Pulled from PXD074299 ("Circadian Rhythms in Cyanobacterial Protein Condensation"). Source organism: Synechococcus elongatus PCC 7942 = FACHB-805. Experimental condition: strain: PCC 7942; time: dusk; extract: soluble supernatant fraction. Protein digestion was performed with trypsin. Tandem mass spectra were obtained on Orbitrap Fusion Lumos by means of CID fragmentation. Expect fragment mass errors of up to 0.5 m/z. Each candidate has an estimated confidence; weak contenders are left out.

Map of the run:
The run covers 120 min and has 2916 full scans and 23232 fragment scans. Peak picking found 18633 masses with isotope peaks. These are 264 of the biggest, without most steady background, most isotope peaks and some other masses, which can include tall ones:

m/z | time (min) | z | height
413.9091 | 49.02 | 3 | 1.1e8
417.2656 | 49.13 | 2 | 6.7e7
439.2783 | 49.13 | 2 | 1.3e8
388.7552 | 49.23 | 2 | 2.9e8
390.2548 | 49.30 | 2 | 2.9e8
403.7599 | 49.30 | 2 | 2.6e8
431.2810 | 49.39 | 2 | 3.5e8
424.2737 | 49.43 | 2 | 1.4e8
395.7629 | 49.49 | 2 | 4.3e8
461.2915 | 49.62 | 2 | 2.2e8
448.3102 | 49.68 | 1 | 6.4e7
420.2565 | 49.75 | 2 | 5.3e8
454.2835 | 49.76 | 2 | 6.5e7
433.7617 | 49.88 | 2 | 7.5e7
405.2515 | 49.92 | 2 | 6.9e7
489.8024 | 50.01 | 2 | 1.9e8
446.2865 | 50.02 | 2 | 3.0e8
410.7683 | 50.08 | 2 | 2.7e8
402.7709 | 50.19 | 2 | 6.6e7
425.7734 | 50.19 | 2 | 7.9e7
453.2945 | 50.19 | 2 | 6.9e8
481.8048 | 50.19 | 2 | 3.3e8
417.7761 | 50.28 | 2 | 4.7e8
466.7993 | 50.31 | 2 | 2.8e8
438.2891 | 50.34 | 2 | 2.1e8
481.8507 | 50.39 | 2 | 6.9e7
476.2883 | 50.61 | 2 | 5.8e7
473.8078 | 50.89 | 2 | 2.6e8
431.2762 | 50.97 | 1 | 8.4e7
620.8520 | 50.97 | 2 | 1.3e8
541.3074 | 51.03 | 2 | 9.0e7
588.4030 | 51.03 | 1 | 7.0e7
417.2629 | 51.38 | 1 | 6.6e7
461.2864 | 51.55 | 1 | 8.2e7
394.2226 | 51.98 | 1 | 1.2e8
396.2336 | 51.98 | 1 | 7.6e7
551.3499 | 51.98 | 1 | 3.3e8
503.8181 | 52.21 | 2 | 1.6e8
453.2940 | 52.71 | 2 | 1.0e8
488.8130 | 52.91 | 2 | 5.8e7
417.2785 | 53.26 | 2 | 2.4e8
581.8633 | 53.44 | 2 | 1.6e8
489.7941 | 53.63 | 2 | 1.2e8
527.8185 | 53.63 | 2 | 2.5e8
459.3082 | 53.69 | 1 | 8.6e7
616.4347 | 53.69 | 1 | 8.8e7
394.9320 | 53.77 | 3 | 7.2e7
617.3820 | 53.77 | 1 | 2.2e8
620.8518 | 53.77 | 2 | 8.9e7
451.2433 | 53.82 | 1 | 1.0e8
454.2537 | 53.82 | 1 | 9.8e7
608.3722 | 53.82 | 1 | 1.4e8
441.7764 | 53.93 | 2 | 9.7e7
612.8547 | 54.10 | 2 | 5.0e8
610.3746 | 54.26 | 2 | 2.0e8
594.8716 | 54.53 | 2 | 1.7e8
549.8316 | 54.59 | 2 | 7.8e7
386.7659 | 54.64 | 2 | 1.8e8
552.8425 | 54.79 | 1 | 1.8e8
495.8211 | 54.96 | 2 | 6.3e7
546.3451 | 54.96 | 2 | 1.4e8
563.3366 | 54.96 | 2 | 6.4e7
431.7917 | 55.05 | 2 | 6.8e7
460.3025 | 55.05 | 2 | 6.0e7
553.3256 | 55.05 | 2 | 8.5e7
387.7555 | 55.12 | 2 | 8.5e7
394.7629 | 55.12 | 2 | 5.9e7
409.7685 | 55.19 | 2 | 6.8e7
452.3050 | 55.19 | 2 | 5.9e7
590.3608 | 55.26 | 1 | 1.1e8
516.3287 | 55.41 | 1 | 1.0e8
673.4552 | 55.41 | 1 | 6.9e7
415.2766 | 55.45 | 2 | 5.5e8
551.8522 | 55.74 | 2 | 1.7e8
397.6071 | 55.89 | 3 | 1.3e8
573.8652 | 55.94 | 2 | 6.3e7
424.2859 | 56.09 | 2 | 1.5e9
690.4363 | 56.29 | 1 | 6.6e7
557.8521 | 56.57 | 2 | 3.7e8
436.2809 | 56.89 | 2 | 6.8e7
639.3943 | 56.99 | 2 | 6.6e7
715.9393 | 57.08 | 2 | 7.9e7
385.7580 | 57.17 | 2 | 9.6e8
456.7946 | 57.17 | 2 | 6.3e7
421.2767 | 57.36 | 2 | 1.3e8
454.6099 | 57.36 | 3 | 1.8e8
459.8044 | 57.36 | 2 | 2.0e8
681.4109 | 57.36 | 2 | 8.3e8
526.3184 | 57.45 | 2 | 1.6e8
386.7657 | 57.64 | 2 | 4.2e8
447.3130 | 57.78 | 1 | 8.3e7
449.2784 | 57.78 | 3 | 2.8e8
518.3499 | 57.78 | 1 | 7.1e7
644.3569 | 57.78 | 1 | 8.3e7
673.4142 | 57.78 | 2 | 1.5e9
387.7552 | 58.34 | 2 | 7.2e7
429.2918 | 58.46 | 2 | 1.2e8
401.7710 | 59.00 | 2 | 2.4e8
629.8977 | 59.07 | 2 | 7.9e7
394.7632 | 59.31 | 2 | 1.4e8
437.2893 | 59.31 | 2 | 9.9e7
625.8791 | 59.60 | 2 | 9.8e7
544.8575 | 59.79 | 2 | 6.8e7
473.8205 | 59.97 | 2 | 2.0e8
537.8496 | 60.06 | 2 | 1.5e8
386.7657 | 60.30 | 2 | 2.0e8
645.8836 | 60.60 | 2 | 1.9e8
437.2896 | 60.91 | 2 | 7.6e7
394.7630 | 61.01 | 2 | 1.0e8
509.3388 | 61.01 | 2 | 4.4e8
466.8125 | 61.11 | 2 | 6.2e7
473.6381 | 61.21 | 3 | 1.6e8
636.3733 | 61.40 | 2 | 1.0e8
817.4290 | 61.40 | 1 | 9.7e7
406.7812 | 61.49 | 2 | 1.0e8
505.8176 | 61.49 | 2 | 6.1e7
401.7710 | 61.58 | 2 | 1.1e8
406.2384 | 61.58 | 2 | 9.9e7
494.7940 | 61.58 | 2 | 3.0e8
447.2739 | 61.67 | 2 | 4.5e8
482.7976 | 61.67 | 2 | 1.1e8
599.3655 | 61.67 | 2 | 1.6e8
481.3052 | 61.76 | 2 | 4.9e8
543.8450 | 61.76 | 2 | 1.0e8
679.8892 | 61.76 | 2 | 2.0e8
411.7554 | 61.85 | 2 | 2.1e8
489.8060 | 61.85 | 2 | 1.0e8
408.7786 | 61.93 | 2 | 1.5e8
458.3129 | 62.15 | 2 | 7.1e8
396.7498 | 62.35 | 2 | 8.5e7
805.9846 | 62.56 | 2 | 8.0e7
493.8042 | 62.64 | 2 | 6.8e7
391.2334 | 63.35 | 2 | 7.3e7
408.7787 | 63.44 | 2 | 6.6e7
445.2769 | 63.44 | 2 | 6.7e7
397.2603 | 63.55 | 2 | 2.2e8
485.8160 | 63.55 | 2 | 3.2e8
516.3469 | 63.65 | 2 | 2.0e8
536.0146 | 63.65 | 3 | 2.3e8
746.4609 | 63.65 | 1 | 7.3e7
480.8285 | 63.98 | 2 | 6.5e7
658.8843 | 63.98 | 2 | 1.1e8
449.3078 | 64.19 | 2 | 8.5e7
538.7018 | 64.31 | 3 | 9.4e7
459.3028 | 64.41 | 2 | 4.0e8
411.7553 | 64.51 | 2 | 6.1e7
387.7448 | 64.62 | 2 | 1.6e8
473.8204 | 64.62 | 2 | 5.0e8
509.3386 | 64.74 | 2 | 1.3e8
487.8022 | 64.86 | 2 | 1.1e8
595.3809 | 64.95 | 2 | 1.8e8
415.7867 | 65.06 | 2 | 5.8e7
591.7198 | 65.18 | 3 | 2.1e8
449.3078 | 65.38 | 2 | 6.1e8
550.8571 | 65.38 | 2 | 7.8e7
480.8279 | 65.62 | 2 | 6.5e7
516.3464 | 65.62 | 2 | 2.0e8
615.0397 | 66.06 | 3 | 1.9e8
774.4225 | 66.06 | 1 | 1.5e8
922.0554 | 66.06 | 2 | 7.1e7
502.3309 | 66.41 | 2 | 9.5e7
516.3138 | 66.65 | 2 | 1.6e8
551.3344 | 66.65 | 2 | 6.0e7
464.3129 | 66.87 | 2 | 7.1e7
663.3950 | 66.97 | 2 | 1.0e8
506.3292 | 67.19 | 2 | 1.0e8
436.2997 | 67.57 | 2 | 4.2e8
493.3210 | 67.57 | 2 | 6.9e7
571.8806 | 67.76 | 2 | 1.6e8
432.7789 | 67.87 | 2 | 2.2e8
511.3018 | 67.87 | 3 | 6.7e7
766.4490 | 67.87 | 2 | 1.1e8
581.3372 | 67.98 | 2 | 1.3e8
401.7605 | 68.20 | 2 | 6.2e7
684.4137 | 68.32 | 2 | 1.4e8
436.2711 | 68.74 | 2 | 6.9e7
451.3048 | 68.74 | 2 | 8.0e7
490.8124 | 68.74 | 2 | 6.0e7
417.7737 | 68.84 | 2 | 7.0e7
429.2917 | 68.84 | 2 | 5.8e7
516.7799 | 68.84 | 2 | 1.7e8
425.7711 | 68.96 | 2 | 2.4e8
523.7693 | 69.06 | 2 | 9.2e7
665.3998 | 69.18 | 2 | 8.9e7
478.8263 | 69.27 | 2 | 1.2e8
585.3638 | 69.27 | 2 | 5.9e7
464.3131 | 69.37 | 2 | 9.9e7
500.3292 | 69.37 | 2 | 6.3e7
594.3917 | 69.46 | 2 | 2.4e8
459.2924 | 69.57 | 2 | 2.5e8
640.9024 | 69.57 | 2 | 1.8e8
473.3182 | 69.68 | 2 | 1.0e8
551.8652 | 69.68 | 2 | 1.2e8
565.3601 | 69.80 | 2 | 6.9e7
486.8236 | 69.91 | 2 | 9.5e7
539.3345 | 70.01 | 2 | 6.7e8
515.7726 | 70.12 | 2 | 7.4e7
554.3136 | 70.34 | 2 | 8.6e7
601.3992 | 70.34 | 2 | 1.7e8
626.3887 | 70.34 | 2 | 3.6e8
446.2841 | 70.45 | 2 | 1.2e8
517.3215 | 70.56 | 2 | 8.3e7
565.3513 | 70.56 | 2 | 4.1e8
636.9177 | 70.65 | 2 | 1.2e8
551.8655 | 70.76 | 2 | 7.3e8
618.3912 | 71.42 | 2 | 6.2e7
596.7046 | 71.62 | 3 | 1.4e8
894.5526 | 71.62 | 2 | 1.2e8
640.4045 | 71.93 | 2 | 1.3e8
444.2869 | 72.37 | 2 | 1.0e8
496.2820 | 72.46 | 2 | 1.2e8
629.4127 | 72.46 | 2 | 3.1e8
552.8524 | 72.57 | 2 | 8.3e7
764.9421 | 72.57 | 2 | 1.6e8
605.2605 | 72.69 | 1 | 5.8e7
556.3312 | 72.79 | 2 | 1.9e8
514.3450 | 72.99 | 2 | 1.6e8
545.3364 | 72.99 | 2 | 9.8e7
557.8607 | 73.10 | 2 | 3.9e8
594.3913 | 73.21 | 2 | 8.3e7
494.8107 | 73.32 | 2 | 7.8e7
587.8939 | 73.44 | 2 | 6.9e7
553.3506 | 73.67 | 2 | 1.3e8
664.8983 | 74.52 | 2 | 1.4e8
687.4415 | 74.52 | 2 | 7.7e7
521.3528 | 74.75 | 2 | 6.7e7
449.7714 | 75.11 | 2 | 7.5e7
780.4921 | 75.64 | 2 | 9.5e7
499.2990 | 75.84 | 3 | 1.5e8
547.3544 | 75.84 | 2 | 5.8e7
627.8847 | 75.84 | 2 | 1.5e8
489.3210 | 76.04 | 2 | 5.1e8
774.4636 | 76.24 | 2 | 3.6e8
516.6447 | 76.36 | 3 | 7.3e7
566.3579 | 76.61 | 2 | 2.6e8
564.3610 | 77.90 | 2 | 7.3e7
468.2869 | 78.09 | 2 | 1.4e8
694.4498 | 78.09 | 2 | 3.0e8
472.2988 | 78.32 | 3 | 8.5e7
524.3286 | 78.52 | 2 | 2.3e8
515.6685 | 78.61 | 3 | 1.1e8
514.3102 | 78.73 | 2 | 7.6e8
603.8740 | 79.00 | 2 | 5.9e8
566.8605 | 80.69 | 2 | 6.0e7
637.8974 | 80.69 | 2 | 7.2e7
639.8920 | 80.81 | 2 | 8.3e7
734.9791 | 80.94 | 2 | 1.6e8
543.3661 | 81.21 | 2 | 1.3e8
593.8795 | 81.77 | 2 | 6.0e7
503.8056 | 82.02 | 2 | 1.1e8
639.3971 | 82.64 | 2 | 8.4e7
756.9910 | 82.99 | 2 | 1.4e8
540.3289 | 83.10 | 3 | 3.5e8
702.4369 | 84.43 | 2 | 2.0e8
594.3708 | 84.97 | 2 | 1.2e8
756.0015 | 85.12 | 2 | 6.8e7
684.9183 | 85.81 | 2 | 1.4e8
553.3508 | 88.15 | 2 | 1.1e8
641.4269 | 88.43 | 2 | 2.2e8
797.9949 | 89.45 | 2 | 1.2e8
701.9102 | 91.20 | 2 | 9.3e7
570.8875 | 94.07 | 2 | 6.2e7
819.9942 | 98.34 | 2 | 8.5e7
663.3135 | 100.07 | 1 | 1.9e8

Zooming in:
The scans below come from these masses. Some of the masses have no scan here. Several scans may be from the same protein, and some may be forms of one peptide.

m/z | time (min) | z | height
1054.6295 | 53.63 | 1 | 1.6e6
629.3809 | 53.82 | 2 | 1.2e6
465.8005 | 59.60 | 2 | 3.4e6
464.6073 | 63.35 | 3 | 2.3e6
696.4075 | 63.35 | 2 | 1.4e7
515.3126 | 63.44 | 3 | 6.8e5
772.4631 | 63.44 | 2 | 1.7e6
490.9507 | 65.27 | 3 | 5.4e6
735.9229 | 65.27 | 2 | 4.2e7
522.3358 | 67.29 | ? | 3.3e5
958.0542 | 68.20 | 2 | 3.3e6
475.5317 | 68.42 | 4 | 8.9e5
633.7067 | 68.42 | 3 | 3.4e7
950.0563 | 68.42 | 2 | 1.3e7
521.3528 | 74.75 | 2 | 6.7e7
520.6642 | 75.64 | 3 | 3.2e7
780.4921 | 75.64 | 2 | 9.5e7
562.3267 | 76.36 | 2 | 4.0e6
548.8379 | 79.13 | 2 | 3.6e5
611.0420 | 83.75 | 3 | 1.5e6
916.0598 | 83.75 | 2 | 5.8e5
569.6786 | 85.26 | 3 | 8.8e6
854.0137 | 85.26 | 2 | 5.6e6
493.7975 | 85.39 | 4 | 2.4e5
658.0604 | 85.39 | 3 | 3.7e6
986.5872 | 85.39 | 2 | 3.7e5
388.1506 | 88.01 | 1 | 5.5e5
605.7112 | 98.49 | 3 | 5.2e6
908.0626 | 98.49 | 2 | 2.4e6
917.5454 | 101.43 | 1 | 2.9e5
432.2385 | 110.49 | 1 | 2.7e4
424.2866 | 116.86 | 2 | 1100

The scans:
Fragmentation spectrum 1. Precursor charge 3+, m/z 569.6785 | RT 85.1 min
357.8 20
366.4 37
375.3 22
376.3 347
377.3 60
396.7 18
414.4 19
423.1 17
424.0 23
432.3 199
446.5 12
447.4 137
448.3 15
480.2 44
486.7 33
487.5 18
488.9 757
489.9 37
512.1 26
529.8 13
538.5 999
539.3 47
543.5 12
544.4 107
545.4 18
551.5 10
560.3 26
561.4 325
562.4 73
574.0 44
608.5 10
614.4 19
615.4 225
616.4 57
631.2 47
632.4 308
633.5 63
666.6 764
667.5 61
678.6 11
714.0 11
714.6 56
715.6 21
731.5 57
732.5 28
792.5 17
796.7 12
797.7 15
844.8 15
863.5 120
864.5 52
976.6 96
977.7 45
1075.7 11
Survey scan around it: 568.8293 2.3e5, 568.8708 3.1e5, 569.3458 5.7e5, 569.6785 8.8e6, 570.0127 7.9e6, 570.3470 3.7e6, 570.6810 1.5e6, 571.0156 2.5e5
Assignment: [TMT6plex]-STLFNALVANAK[TMT6plex], 99%
Source protein: Ribosome-binding ATPase YchF (ychF, Q31QT3)
Matched peaks: y1 376.3, y2 447.4, y3 561.4, y4 632.4, y5 731.5, y5(2+) 366.4, b6 863.5, b6(2+) 432.3, b7 976.6, b7(2+) 488.9, b8 1075.7, b8(2+) 538.5, b9(2+) 574.0, b11(2+) 666.6, y3-17 544.4, y4-17 615.4, y1+i 377.3, y2+i 448.3, y3-17+i 545.4, y3+i 562.4, y4-17+i 616.4, y4+i 633.5, y5+i 732.5, b6+i 864.5, b7+i 977.7

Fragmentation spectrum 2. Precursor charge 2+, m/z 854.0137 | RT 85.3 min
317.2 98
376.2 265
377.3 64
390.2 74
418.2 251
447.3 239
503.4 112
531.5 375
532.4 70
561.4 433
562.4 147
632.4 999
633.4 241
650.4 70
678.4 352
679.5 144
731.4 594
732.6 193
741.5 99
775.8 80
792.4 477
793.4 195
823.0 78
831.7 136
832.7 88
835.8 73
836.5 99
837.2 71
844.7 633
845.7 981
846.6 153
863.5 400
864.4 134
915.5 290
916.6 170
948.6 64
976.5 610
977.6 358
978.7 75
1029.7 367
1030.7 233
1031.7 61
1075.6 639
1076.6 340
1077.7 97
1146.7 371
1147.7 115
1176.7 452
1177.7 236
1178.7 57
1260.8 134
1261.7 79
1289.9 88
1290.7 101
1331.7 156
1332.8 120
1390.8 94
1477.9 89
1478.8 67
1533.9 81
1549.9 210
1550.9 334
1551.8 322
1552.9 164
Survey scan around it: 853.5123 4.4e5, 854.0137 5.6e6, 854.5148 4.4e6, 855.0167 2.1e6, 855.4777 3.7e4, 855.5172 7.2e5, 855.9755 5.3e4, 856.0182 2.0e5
Same neutral mass as scan 1, at another charge and at about the same time. The peaks in common include scan 1's b6, b7, b8, y1, y2, y3, y4 and y5.
Assignment: [TMT6plex]-STLFNALVANAK[TMT6plex], 99%
Source protein: Ribosome-binding ATPase YchF (ychF, Q31QT3)
Matched peaks: y1 376.2, y2 447.3, y3 561.4, y4 632.4, y5 731.4, y7 915.5, y8 1029.7, y9 1176.7, y10 1289.9, y11 1390.8, b1 317.2, b2 418.2, b3 531.5, b4 678.4, b5 792.4, b6 863.5, b7 976.5, b8 1075.6, b9 1146.7, b10 1260.8, b11 1331.7, a2 390.2, a3 503.4, a4 650.4, a7 948.6, y1+i 377.3, b3+i 532.4, y3+i 562.4, y4+i 633.4, b4+i 679.5, y5+i 732.6, b5+i 793.4, b6+i 864.4, y7+i 916.6, b7+i 977.6, y8+i 1030.7, b8+i 1076.6, b9+i 1147.7, y9+i 1177.7, b10+i 1261.7, b11+i 1332.8

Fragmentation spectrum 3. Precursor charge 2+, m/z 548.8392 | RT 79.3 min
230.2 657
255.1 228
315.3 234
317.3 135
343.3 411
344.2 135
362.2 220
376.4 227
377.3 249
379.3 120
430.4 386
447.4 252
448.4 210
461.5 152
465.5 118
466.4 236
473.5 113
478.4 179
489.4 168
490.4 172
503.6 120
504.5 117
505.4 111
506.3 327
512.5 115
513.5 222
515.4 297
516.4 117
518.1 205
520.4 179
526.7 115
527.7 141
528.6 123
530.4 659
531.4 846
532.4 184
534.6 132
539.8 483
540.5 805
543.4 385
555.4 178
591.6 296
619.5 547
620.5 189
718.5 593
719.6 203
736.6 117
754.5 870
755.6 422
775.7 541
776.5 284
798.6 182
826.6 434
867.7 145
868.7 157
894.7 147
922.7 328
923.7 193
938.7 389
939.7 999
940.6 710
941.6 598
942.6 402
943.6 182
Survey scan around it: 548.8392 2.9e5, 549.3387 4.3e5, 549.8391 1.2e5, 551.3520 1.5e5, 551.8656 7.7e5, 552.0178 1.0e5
Assignment: [TMT6plex]-IYIVGFR, 99%
Source protein: Cytosine-specific methyltransferase (Synpcc7942_2460, Q31KC9)
Matched peaks: y3 379.3, y6 754.5, b1 343.3, b2 506.3, b3 619.5, b4 718.5, b5 775.7, b6 922.7, y3-17 362.2, a1 315.3, a6 894.7, a2 or y4 478.4, a3 or y5 591.6, prec-18(2+) 539.8, b3+i 620.5, b4+i 719.6, y6+i 755.6, b5+i 776.5, b6+i 923.7

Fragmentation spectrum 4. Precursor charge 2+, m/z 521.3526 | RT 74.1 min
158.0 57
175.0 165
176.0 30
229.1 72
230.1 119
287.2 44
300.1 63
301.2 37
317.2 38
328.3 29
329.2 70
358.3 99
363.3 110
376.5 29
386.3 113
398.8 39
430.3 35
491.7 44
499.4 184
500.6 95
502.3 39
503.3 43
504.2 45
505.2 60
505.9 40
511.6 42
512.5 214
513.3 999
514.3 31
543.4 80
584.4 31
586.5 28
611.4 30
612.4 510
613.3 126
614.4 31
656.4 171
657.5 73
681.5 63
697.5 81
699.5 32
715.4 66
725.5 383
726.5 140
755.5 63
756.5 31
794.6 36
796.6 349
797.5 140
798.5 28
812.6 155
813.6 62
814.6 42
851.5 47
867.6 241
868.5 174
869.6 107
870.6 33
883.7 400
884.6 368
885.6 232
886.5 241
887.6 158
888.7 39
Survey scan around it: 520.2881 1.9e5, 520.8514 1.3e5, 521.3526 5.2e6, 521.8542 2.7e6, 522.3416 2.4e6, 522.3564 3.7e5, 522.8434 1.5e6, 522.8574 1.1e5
Assignment: [TMT6plex]-GVLLLAAR, 99%
Source protein: Cofactor assembly of complex C subunit B (Synpcc7942_1673, Q31ML6)
Matched peaks: y1 175.0, y3 317.2, y4 430.3, y5 543.4, y6 656.4, y7 755.5, b1 287.2, b2 386.3, b3 499.4, b4 612.4, b5 725.5, b6 796.6, b7 867.6, y1-17 158.0, y2-17 229.1, y3-17 300.1, a2 358.3, a4 584.4, prec-18(2+) 512.5, prec-17(2+) 513.3, b4+i 613.3, y6+i 657.5, b5+i 726.5, y7+i 756.5, b6+i 797.5

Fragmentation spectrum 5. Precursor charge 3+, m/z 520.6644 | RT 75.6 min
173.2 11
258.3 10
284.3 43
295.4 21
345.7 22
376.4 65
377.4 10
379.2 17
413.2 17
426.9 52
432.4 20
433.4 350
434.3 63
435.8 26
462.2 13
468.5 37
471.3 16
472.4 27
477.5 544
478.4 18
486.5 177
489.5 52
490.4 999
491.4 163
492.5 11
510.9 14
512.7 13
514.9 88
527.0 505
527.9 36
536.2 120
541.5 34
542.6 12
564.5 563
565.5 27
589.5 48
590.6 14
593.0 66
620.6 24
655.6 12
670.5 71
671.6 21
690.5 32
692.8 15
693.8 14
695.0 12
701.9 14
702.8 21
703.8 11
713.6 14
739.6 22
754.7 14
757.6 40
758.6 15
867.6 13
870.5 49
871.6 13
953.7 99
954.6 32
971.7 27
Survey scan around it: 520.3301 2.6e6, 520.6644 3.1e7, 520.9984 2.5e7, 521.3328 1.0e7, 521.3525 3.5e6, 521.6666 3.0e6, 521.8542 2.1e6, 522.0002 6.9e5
Assignment: [TMT6plex]-VLVESITVGGK[TMT6plex], 99%
Source protein: Large ribosomal subunit protein bL21 (rplU, Q9Z3H5)
Matched peaks: y1 376.4, y2 433.4, y3 490.4, y4 589.5, y4(2+) 295.4, y5 690.5, y5(2+) 345.7, b3 541.5, b4 670.5, b5 757.6, b6 870.5, b6(2+) 435.8, b7 971.7, b7(2+) 486.5, b8(2+) 536.2, b9(2+) 564.5, b10(2+) 593.0, y3-18 472.4, b5-18 739.6, b6-18(2+) 426.9, b7-18 953.7, b7-18(2+) 477.5, b8-18(2+) 527.0, prec-18(3+) 514.9, y1+i 377.4, y2+i 434.3, y3+i 491.4, b3+i 542.6, y4+i 590.6, b4+i 671.6, b5+i 758.6, b6+i 871.6, b7-18+i 954.6

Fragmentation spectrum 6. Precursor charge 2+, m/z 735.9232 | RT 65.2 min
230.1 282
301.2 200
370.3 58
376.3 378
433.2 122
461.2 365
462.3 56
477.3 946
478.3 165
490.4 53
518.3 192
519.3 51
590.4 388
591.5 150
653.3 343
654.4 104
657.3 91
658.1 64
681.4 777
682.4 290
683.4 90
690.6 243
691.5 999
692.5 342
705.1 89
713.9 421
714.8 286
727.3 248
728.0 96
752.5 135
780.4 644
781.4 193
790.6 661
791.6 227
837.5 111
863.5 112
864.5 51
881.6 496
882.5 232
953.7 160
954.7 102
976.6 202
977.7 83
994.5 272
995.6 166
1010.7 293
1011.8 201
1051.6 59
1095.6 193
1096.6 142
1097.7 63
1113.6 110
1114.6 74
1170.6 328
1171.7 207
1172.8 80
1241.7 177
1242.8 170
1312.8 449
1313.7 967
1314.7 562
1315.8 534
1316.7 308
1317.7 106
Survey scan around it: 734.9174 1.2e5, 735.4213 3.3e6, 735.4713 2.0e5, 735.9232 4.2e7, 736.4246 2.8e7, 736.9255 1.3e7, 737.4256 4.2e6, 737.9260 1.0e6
Assignment: [TMT6plex]-AC[Carbamidomethyl]GYVTITK[TMT6plex], 99%
Source protein: SpoVT-AbrB domain-containing protein (Synpcc7942_2255, Q31KY4)
Matched peaks: y1 376.3, y2 477.3, y3 590.4, y4 691.5, y5 790.6, y6 953.7, y7 1010.7, y8 1170.6, b1 301.2, b2 461.2, b3 518.3, b4 681.4, b5 780.4, b6 881.6, b7 994.5, b8 1095.6, b6-18 863.5, b7-18 976.6, a2 433.2, a3 490.4, prec-18(2+) 727.3, b2+i 462.3, y2+i 478.3, b3+i 519.3, y3+i 591.5, b4+i 682.4, y4+i 692.5, b5+i 781.4, y5+i 791.6, b6+i 882.5, y6+i 954.7, b7-18+i 977.7, b7+i 995.6, y7+i 1011.8, b8+i 1096.6, y8+i 1171.7

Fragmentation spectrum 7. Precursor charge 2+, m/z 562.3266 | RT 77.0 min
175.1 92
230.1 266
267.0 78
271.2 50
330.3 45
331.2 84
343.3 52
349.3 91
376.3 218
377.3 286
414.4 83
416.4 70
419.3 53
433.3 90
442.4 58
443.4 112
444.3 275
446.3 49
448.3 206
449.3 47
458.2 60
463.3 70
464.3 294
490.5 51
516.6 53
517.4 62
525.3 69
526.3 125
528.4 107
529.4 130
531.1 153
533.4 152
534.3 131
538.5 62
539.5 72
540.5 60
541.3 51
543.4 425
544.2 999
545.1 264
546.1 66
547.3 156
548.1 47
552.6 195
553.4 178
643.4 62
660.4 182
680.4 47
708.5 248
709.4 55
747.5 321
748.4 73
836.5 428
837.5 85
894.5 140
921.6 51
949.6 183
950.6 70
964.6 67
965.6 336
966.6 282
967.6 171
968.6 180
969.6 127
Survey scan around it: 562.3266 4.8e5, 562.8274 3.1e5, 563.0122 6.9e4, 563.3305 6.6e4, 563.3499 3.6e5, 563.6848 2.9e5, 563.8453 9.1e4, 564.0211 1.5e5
Assignment: [TMT6plex]-FSPFQIR, 90%
Source protein: Uncharacterized protein (Synpcc7942_0237, Q31RQ0)
Matched peaks: y1 175.1, y3 416.4, y5 660.4, y6 747.5, b1 377.3, b2 464.3, b4 708.5, b5 836.5, b6 949.6, y2-17 271.2, y5-17 643.4, b2-18 446.3, b3-18 543.4, a1 349.3, a3 533.4, a4 680.4, a6 921.6, b4+i 709.4, y6+i 748.4, b5+i 837.5, b6+i 950.6

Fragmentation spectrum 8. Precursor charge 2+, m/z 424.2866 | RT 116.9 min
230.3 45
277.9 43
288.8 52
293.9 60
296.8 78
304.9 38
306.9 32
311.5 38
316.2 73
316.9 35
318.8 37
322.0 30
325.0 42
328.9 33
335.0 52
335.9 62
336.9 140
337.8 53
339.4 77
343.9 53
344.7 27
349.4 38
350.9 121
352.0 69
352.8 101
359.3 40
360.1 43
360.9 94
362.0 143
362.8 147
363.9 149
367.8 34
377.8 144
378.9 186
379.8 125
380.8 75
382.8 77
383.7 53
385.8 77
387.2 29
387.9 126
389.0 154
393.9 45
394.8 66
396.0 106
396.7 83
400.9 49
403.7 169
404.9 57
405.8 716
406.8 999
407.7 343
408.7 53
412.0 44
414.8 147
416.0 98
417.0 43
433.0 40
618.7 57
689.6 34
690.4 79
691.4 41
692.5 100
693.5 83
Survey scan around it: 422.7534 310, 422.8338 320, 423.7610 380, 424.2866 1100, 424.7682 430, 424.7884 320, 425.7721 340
Assignment: no confident match

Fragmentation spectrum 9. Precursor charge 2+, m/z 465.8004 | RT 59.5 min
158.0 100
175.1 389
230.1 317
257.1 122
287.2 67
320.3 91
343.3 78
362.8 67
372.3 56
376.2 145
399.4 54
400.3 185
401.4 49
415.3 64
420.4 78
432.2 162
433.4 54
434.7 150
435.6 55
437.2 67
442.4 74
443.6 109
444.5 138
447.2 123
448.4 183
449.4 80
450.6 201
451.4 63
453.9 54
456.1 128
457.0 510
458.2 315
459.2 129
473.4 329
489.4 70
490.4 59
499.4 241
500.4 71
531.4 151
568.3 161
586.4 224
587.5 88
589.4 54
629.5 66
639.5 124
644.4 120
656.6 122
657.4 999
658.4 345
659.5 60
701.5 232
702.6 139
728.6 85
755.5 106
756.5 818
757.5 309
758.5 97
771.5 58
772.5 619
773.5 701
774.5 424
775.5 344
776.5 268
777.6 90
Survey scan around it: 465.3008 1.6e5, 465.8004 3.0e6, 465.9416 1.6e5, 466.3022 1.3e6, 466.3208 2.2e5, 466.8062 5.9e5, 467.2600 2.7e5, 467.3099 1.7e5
Assignment: [TMT6plex]-GLVSAVR, 99%
Source protein: Undecaprenyl-diphosphatase (uppP, Q31LS2)
Matched peaks: y1 175.1, y4 432.2, y5 531.4, y6 644.4, b1 287.2, b2 400.3, b3 499.4, b4 586.4, b5 657.4, b6 756.5, y4-17 415.3, b4-18 568.3, b5-18 639.5, a2 372.3, a5 629.5, y2-17 or y5-18(2+) 257.1, prec-18(2+) 457.0, b2+i 401.4, y4+i 433.4, b3+i 500.4, b4+i 587.5, b5+i 658.4, b6+i 757.5

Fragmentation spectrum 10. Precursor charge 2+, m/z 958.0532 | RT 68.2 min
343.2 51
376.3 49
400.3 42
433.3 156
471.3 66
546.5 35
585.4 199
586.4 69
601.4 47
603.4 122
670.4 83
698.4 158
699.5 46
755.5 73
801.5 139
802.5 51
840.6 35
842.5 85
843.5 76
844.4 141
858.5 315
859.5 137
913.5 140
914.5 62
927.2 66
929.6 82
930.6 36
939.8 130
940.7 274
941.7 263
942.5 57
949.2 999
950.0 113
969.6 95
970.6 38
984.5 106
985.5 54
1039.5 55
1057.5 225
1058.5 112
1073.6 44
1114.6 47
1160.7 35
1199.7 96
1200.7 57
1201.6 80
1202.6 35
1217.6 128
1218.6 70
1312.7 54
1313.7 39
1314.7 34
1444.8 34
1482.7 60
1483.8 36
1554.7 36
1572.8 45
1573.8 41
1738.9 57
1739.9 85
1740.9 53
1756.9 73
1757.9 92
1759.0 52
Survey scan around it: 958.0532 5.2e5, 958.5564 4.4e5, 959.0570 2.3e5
Assignment: unknown

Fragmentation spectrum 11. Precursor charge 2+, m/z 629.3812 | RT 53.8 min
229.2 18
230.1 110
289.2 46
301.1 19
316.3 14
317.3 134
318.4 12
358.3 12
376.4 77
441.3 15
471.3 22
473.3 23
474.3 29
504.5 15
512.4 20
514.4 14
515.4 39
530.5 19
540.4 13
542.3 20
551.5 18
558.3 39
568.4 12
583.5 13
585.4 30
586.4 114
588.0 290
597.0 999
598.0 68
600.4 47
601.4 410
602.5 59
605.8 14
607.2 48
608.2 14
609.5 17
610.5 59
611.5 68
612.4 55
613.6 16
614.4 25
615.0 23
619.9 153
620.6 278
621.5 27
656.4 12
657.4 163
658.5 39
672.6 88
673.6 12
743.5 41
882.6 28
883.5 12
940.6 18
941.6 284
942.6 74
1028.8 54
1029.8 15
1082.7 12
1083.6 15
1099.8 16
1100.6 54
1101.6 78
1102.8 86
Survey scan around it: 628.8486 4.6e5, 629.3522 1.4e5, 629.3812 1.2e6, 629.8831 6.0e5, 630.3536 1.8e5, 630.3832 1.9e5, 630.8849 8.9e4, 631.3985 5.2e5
Assignment: [TMT6plex]-SPTAAPQK[TMT6plex], 99%
Source protein: Sulfite reductase [ferredoxin] (sir, P30008)
Matched peaks: y1 376.4, y3 601.4, y4 672.6, y5 743.5, y7 941.6, y7(2+) 471.3, b1 317.3, b3 515.4, b4 586.4, b5 657.4, b7 882.6, a1 289.2, a4 558.3, prec-18(2+) 620.6, y3+i 602.5, b5+i 658.5, y4+i 673.6, b7+i 883.5, y7+i 942.6

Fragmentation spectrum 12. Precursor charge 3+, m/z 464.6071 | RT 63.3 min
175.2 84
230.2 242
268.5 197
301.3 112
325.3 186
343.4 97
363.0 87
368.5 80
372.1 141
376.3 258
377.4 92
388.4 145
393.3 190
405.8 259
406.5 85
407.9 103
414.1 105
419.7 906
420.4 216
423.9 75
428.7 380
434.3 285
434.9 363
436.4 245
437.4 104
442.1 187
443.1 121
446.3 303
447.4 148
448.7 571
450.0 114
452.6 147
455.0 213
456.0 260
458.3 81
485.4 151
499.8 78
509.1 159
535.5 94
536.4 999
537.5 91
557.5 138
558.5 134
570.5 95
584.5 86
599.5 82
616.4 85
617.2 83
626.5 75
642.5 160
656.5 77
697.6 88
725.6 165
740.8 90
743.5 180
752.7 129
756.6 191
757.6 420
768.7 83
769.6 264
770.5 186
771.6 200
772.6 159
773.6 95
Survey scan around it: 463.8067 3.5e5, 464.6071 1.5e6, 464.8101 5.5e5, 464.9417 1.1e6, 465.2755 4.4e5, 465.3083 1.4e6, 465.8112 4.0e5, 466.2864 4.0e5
Assignment: [TMT6plex]-NLAAGSLC[Carbamidomethyl]K[TMT6plex], 98%
Source protein: Phosphoribosylaminoimidazole-succinocarboxamide synthase (purC, Q31PR2)
Matched peaks: y1 376.3, y2 536.4, b4 599.5, b5 656.5, b6 743.5, b7(2+) 428.7, b8(2+) 509.1, y6-18(2+) 423.9, b7-18(2+) 419.7, b8-18(2+) 499.8, y1+i 377.4, y2+i 537.5

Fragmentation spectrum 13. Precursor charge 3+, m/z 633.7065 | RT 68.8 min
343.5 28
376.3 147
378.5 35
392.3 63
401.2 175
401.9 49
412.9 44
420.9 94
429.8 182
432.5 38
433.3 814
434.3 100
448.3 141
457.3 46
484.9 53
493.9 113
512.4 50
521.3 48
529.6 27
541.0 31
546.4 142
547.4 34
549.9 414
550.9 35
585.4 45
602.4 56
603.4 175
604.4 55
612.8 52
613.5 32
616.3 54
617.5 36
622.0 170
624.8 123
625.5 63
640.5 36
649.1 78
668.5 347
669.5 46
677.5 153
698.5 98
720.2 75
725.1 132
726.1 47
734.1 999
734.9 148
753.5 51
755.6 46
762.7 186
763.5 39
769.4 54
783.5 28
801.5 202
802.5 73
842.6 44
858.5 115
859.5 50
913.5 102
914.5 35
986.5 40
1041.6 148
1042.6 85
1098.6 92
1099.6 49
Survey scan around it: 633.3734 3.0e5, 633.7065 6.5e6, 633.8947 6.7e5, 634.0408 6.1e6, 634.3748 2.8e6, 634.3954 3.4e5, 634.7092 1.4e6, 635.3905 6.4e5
Assignment: [TMT6plex]-LGANIGSAQGPTGLGK[TMT6plex], 99%
Source protein: Photosystem II CP43 reaction center protein (psbC, P11004)
Matched peaks: y1 376.3, y2 433.3, y3 546.4, y4 603.4, y6 801.5, y6(2+) 401.2, y7 858.5, y7(2+) 429.8, y8 986.5, y8(2+) 493.9, b5 698.5, b6 755.6, b7 842.6, b8 913.5, b8(2+) 457.3, b9 1041.6, b10 1098.6, b10(2+) 549.9, b13(2+) 677.5, b14(2+) 734.1, b15(2+) 762.7, y6-18 783.5, b8-18(2+) 448.3, b13-18(2+) 668.5, b14-18(2+) 725.1, y2+i 434.3, y3+i 547.4, y4+i 604.4, y6+i 802.5, y7+i 859.5, b8+i 914.5, b9+i 1042.6, b10+i 1099.6

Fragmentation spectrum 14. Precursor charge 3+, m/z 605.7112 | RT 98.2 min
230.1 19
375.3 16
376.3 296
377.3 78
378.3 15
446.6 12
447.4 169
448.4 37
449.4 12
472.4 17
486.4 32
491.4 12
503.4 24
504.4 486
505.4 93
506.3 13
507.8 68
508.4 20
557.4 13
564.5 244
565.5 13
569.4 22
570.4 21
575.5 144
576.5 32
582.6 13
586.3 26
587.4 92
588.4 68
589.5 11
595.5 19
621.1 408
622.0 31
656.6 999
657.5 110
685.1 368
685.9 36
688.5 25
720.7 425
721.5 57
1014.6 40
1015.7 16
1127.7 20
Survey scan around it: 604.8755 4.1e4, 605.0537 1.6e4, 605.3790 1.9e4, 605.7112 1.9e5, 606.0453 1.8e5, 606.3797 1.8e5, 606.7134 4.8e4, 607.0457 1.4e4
Assignment: [TMT6plex]-LIALDMGALIAGAK[TMT6plex], 99%
Source protein: Chaperone protein ClpB 1 (clpB1, P53533)
Matched peaks: y1 376.3, y2 447.4, y3 504.4, y4 575.5, y5 688.5, b8 1014.6, b8(2+) 507.8, b9 1127.7, b9(2+) 564.5, b10(2+) 621.1, b11(2+) 656.6, b12(2+) 685.1, b13(2+) 720.7, y3-18 486.4, y1+i 377.3, y2+i 448.4, y3+i 505.4, y4+i 576.5, b8+i 1015.7

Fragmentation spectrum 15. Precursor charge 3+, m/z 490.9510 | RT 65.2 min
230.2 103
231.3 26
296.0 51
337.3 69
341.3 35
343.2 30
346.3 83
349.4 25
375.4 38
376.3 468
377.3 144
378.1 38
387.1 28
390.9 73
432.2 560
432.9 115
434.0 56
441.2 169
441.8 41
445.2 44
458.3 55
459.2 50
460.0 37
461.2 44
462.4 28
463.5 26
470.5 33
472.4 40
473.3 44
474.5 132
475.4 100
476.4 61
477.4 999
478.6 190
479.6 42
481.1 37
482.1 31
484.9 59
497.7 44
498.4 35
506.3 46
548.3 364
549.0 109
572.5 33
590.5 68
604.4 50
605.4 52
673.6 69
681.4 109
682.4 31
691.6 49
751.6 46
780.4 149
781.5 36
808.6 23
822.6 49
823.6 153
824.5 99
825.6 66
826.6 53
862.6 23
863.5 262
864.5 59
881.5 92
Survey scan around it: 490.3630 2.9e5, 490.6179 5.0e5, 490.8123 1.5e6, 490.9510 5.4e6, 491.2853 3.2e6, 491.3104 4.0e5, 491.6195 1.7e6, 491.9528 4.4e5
The same neutral mass as scan 6, in a different charge state and at about the same time. The peaks in common include that scan's b2, b4, b5, b6, y1, y2, y3 and y4.
Assignment: [TMT6plex]-AC[Carbamidomethyl]GYVTITK[TMT6plex], 99%
Source protein: SpoVT-AbrB domain-containing protein (Synpcc7942_2255, Q31KY4)
Matched peaks: y1 376.3, y2 477.4, y3 590.5, y4 691.6, y4(2+) 346.3, b2 461.2, b4 681.4, b4(2+) 341.3, b5 780.4, b6 881.5, b6(2+) 441.2, b8(2+) 548.3, y3-18 572.5, b6-18 863.5, b6-18(2+) 432.2, y1+i 377.3, b4+i 682.4, b5+i 781.5, b6-18+i 864.5

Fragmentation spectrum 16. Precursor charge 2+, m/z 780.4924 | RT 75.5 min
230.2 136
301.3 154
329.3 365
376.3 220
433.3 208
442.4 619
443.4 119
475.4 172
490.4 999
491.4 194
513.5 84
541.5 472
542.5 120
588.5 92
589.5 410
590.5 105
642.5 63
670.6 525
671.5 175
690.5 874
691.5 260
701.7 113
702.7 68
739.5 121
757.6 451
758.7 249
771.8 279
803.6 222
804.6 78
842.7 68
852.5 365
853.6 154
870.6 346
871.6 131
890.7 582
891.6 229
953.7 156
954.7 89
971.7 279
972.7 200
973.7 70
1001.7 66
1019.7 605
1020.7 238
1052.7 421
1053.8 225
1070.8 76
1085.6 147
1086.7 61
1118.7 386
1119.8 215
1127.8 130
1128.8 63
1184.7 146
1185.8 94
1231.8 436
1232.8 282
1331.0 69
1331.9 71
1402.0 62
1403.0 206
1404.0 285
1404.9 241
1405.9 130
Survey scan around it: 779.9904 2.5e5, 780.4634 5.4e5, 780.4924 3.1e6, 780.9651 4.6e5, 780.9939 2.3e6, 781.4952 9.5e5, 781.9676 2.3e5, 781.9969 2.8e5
Same neutral mass as scan 5, in a different charge state and at about the same time. Shared peaks include that scan's b5, b6, b7, y1, y2, y3, y4 and y5.
Assignment: [TMT6plex]-VLVESITVGGK[TMT6plex], 99%
Source protein: Large ribosomal subunit protein bL21 (rplU, Q9Z3H5)
Matched peaks: y1 376.3, y2 433.3, y3 490.4, y4 589.5, y5 690.5, y6 803.6, y7 890.7, y8 1019.7, y9 1118.7, y10 1231.8, b1 329.3, b2 442.4, b3 541.5, b4 670.6, b5 757.6, b6 870.6, b7 971.7, b8 1070.8, b9 1127.8, b10 1184.7, y8-18 1001.7, b5-18 739.5, b6-18 852.5, b7-18 953.7, b8-18 1052.7, a1 301.3, a3 513.5, a4 642.5, a6 842.7, prec-18(2+) 771.8, b2+i 443.4, y3+i 491.4, b3+i 542.5, y4+i 590.5, b4+i 671.5, y5+i 691.5, b5+i 758.7, y6+i 804.6, b6-18+i 853.6, b6+i 871.6, y7+i 891.6, b7-18+i 954.7, b7+i 972.7, y8+i 1020.7, b8-18+i 1053.8, y9+i 1119.8, b9+i 1128.8, b10+i 1185.8, y10+i 1232.8

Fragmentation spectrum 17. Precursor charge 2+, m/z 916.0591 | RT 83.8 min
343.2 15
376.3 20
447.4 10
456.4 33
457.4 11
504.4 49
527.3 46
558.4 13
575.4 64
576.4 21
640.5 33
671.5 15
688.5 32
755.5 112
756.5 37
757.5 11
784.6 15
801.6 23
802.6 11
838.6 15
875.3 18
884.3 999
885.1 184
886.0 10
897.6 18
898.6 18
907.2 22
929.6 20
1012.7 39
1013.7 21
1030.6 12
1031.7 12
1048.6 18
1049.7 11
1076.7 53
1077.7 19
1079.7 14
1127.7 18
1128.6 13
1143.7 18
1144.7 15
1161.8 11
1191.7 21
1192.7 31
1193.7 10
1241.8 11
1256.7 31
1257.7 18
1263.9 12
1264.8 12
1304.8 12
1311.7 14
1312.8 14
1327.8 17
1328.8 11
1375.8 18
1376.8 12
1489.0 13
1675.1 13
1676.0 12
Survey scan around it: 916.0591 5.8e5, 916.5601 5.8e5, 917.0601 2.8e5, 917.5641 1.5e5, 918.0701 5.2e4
Relative to scan 14, the neutral mass is about 15.99 Da heavier. Shared peaks include scan 14's y1, y3, y4 and y5. Moved by the same mass: scan 14's b9 to 1143.7.
Assignment: [TMT6plex]-LIALDM[Oxidation]GALIAGAK[TMT6plex], 99%
Source protein: Chaperone protein ClpB 1 (clpB1, P53533)
Matched peaks: y1 376.3, y3 504.4, y4 575.4, y5 688.5, y6 801.6, y9 1076.7, y10 1191.7, b2 456.4, b3 527.3, b4 640.5, b5 755.5, b9 1143.7, b10 1256.7, b11 1327.8, b8-18 1012.7, prec-18(2+) 907.2, b2+i 457.4, y4+i 576.4, b5+i 756.5, y6+i 802.6, b8-18+i 1013.7, y9+i 1077.7, b9+i 1144.7, b10+i 1257.7, b11+i 1328.8

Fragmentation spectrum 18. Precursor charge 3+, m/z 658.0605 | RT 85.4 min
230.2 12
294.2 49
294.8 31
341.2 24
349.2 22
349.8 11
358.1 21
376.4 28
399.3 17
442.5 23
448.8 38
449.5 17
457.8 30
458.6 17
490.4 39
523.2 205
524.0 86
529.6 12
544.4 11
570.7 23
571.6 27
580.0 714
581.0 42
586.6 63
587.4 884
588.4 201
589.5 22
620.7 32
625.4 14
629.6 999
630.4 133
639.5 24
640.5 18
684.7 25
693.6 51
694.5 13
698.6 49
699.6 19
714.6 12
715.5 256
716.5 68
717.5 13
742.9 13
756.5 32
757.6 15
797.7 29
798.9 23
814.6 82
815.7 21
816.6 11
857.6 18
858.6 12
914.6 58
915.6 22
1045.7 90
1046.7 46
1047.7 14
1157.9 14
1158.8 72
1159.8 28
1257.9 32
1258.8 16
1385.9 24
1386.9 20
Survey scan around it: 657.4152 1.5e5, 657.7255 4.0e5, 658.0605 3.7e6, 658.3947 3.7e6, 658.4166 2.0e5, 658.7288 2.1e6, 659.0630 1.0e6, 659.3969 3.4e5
Assignment: [TMT6plex]-LVSNLTGMLVQPNK[TMT6plex], 99%
Source protein: 2-isopropylmalate synthase (leuA, Q31NC9)
Matched peaks: y1 376.4, y2 490.4, y3 587.4, y3(2+) 294.2, y4 715.5, y5 814.6, b2 442.5, b5 756.5, b6 857.6, b7 914.6, b7(2+) 457.8, b8 1045.7, b8(2+) 523.2, b9 1158.8, b9(2+) 580.0, b10 1257.9, b10(2+) 629.6, b11 1385.9, b11(2+) 693.6, y4-17 698.6, b7-18(2+) 448.8, y3+i 588.4, y4-17+i 699.6, y4+i 716.5, b5+i 757.6, b6+i 858.6, b7+i 915.6, b8+i 1046.7, b9+i 1159.8, b10+i 1258.8, b11+i 1386.9

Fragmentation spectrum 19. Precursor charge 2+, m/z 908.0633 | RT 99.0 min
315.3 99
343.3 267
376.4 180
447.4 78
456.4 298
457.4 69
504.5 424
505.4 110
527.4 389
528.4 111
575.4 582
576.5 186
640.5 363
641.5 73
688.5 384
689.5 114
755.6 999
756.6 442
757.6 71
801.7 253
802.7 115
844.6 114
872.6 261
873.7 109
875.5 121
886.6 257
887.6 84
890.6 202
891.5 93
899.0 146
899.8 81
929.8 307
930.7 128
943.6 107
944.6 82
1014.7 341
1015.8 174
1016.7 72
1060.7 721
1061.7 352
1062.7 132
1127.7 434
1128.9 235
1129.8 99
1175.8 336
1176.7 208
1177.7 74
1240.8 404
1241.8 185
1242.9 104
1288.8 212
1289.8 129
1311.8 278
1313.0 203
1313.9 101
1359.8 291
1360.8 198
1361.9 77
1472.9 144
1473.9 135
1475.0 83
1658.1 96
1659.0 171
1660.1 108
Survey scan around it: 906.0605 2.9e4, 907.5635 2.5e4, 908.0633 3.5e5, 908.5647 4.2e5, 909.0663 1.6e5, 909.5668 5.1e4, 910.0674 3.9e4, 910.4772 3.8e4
The same neutral mass as scan 14, in a different charge state. Shared peaks include that scan's b8, b9, y1, y2, y3, y4 and y5.
Assignment: [TMT6plex]-LIALDMGALIAGAK[TMT6plex], 99%
Source protein: Chaperone protein ClpB 1 (clpB1, P53533)
Matched peaks: y1 376.4, y2 447.4, y3 504.5, y4 575.4, y5 688.5, y6 801.7, y7 872.6, y8 929.8, y9 1060.7, y10 1175.8, y11 1288.8, y12 1359.8, y13 1472.9, b1 343.3, b2 456.4, b3 527.4, b4 640.5, b5 755.6, b6 886.6, b7 943.6, b8 1014.7, b9 1127.7, b10 1240.8, b11 1311.8, a1 315.3, prec-18(2+) 899.0, b2+i 457.4, y3+i 505.4, b3+i 528.4, y4+i 576.5, b4+i 641.5, y5+i 689.5, b5+i 756.6, y6+i 802.7, y7+i 873.7, b6+i 887.6, y8+i 930.7, b7+i 944.6, b8+i 1015.8, y9+i 1061.7, b9+i 1128.9, y10+i 1176.7, b10+i 1241.8, y11+i 1289.8, b11+i 1313.0, y12+i 1360.8, y13+i 1473.9

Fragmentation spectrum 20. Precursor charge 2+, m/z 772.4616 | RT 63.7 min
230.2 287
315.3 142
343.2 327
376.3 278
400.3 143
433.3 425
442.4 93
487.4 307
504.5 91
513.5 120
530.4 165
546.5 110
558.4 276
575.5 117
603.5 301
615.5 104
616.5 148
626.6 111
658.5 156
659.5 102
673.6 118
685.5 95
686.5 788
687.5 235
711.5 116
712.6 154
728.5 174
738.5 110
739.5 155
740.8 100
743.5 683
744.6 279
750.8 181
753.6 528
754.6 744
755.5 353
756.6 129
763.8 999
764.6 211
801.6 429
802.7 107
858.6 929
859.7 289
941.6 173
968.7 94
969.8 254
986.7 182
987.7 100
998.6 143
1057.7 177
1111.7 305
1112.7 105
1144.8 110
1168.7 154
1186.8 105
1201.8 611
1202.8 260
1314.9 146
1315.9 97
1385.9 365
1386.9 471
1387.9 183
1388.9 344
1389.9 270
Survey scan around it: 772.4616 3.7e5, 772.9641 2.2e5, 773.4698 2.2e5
Compared with scan 13, the neutral mass is about 355.19 Da lighter. Recurring here: that scan's y1, y2, y3, y4, y6, y7 and y8. Shifted by that mass: scan 13's b5 to 343.2 (b1 here), b6 to 400.3 (b2 here), b7 to 487.4 (b3 here), b8 to 558.4 (b4 here), b9 to 686.5 (b5 here).
Assignment: [TMT6plex]-IGSAQGPTGLGK[TMT6plex], 99%
Source protein: Photosystem II CP43 reaction center protein (psbC, P11004)
Matched peaks: y1 376.3, y2 433.3, y3 546.5, y4 603.5, y6 801.6, y7 858.6, y8 986.7, y9 1057.7, y10 1144.8, y11 1201.8, b1 343.2, b2 400.3, b3 487.4, b4 558.4, b5 686.5, b6 743.5, b8 941.6, b9 998.6, b10 1111.7, b11 1168.7, y8-18 968.7, a1 315.3, a4 530.4, a5 658.5, prec-18(2+) 763.8, b6+i 744.6, y6+i 802.7, y7+i 859.7, y8+i 987.7, b10+i 1112.7, y11+i 1202.8

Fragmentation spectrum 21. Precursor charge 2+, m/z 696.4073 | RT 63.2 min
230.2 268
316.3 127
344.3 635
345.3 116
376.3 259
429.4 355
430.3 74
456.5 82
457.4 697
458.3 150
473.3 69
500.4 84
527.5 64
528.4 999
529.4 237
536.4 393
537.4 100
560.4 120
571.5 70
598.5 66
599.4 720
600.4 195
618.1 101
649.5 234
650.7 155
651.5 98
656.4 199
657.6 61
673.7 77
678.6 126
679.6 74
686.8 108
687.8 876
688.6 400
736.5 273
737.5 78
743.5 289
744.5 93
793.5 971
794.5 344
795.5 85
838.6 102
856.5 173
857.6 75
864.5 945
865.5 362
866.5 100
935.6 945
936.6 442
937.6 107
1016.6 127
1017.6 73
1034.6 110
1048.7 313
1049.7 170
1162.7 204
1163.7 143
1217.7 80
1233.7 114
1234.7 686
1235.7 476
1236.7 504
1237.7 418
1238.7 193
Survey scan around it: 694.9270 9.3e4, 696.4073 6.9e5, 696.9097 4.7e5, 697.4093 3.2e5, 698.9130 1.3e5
The same neutral mass as scan 12, in a different charge state and at about the same time. Recurring here: scan 12's b4, b5, b6, y1 and y2.
Assignment: [TMT6plex]-NLAAGSLC[Carbamidomethyl]K[TMT6plex], 99%
Source protein: Phosphoribosylaminoimidazole-succinocarboxamide synthase (purC, Q31PR2)
Matched peaks: y1 376.3, y2 536.4, y3 649.5, y4 736.5, y5 793.5, y6 864.5, y7 935.6, y8 1048.7, b1 344.3, b2 457.4, b3 528.4, b4 599.4, b5 656.4, b6 743.5, b7 856.5, b8 1016.6, b7-18 838.6, a1 316.3, a2 429.4, a3 500.4, a4 571.5, prec-18(2+) 687.8, b2+i 458.3, b3+i 529.4, y2+i 537.4, b4+i 600.4, b5+i 657.6, y4+i 737.5, b6+i 744.5, y5+i 794.5, b7+i 857.6, y6+i 865.5, y7+i 936.6, b8+i 1017.6, y8+i 1049.7

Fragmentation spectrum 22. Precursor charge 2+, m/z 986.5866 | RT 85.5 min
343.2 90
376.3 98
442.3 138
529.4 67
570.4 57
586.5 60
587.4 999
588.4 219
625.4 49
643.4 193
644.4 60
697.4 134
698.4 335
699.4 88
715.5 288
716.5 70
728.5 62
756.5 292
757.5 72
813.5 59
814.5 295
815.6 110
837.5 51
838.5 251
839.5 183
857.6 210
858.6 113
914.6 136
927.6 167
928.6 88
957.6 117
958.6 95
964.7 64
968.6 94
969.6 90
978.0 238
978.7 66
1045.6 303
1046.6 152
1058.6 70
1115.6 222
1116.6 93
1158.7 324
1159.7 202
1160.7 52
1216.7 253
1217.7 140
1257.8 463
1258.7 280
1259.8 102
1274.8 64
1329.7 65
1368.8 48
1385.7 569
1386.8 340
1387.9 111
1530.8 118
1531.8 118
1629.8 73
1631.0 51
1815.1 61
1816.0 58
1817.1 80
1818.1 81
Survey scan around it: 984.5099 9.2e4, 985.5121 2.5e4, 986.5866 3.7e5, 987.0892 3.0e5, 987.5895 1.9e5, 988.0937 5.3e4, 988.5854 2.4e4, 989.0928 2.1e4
Same neutral mass as scan 18, in a different charge state and at about the same time. Shared peaks include that scan's b8, b9, b10, b11, y1, y3, y4 and y5.
Assignment: [TMT6plex]-LVSNLTGMLVQPNK[TMT6plex], 99%
Source protein: 2-isopropylmalate synthase (leuA, Q31NC9)
Matched peaks: y1 376.3, y3 587.4, y4 715.5, y5 814.5, y6 927.6, y7 1058.6, y8 1115.6, y9 1216.7, y10 1329.7, y12 1530.8, y13 1629.8, b1 343.2, b2 442.3, b3 529.4, b4 643.4, b5 756.5, b6 857.6, b7 914.6, b8 1045.6, b9 1158.7, b10 1257.8, b11 1385.7, y3-17 570.4, y4-18 697.4, y4-17 698.4, b4-18 625.4, b11-17 1368.8, a5 728.5, y3+i 588.4, b4+i 644.4, y4-17+i 699.4, y4+i 716.5, b5+i 757.5, b6+i 858.6, y6+i 928.6, b8+i 1046.6, y8+i 1116.6, b9+i 1159.7, y9+i 1217.7, b10+i 1258.7, b11+i 1386.8, y12+i 1531.8, y13+i 1631.0

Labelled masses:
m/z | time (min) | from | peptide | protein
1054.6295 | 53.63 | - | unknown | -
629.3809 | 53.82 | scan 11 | [TMT6plex]-SPTAAPQK[TMT6plex] | sir
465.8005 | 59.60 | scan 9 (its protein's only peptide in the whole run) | [TMT6plex]-GLVSAVR | uppP (rests on one peptide)
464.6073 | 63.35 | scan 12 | [TMT6plex]-NLAAGSLC[Carbamidomethyl]K[TMT6plex] | purC
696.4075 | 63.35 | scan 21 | [TMT6plex]-NLAAGSLC[Carbamidomethyl]K[TMT6plex] | purC
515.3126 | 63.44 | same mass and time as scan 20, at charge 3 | [TMT6plex]-IGSAQGPTGLGK[TMT6plex] | psbC
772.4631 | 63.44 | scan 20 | [TMT6plex]-IGSAQGPTGLGK[TMT6plex] | psbC
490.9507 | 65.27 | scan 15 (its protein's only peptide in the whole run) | [TMT6plex]-AC[Carbamidomethyl]GYVTITK[TMT6plex] | SpoVT-AbrB domain-containing protein (Q31KY4) (rests on one peptide)
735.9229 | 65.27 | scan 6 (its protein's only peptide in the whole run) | [TMT6plex]-AC[Carbamidomethyl]GYVTITK[TMT6plex] | SpoVT-AbrB domain-containing protein (Q31KY4) (rests on one peptide)
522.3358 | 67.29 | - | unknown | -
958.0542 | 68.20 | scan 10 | unknown | -
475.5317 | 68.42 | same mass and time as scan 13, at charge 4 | [TMT6plex]-LGANIGSAQGPTGLGK[TMT6plex] | psbC
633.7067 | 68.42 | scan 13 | [TMT6plex]-LGANIGSAQGPTGLGK[TMT6plex] | psbC
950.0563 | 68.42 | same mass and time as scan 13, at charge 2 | [TMT6plex]-LGANIGSAQGPTGLGK[TMT6plex] | psbC
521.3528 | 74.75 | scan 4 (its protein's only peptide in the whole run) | [TMT6plex]-GVLLLAAR | Cofactor assembly of complex C subunit B (Q31ML6) (rests on one peptide)
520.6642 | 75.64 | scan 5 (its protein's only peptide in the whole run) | [TMT6plex]-VLVESITVGGK[TMT6plex] | rplU (rests on one peptide)
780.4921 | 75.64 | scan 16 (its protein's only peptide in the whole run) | [TMT6plex]-VLVESITVGGK[TMT6plex] | rplU (rests on one peptide)
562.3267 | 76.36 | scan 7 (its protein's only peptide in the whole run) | [TMT6plex]-FSPFQIR | Uncharacterized protein (Q31RQ0) (rests on one peptide)
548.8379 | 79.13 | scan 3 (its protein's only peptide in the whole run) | [TMT6plex]-IYIVGFR | Cytosine-specific methyltransferase (Q31KC9) (rests on one peptide)
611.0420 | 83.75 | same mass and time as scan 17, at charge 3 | [TMT6plex]-LIALDM[Oxidation]GALIAGAK[TMT6plex] | clpB1
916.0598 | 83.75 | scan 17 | [TMT6plex]-LIALDM[Oxidation]GALIAGAK[TMT6plex] | clpB1
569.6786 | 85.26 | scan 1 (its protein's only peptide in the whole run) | [TMT6plex]-STLFNALVANAK[TMT6plex] | ychF (rests on one peptide)
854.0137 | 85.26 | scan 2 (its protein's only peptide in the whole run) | [TMT6plex]-STLFNALVANAK[TMT6plex] | ychF (rests on one peptide)
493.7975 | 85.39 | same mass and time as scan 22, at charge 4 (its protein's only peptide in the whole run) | [TMT6plex]-LVSNLTGMLVQPNK[TMT6plex] | leuA (rests on one peptide)
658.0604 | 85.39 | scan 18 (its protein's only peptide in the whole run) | [TMT6plex]-LVSNLTGMLVQPNK[TMT6plex] | leuA (rests on one peptide)
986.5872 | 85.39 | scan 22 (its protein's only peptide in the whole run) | [TMT6plex]-LVSNLTGMLVQPNK[TMT6plex] | leuA (rests on one peptide)
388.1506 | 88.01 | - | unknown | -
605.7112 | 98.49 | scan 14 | [TMT6plex]-LIALDMGALIAGAK[TMT6plex] | clpB1
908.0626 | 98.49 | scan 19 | [TMT6plex]-LIALDMGALIAGAK[TMT6plex] | clpB1
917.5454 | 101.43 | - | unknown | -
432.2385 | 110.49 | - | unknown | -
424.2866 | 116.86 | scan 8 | unknown | -

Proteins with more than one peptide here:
- Scans 13 and 20: 2 peptides of Photosystem II CP43 reaction center protein (psbC, P11004). These scans cover residues 312-327 of its 461 residues.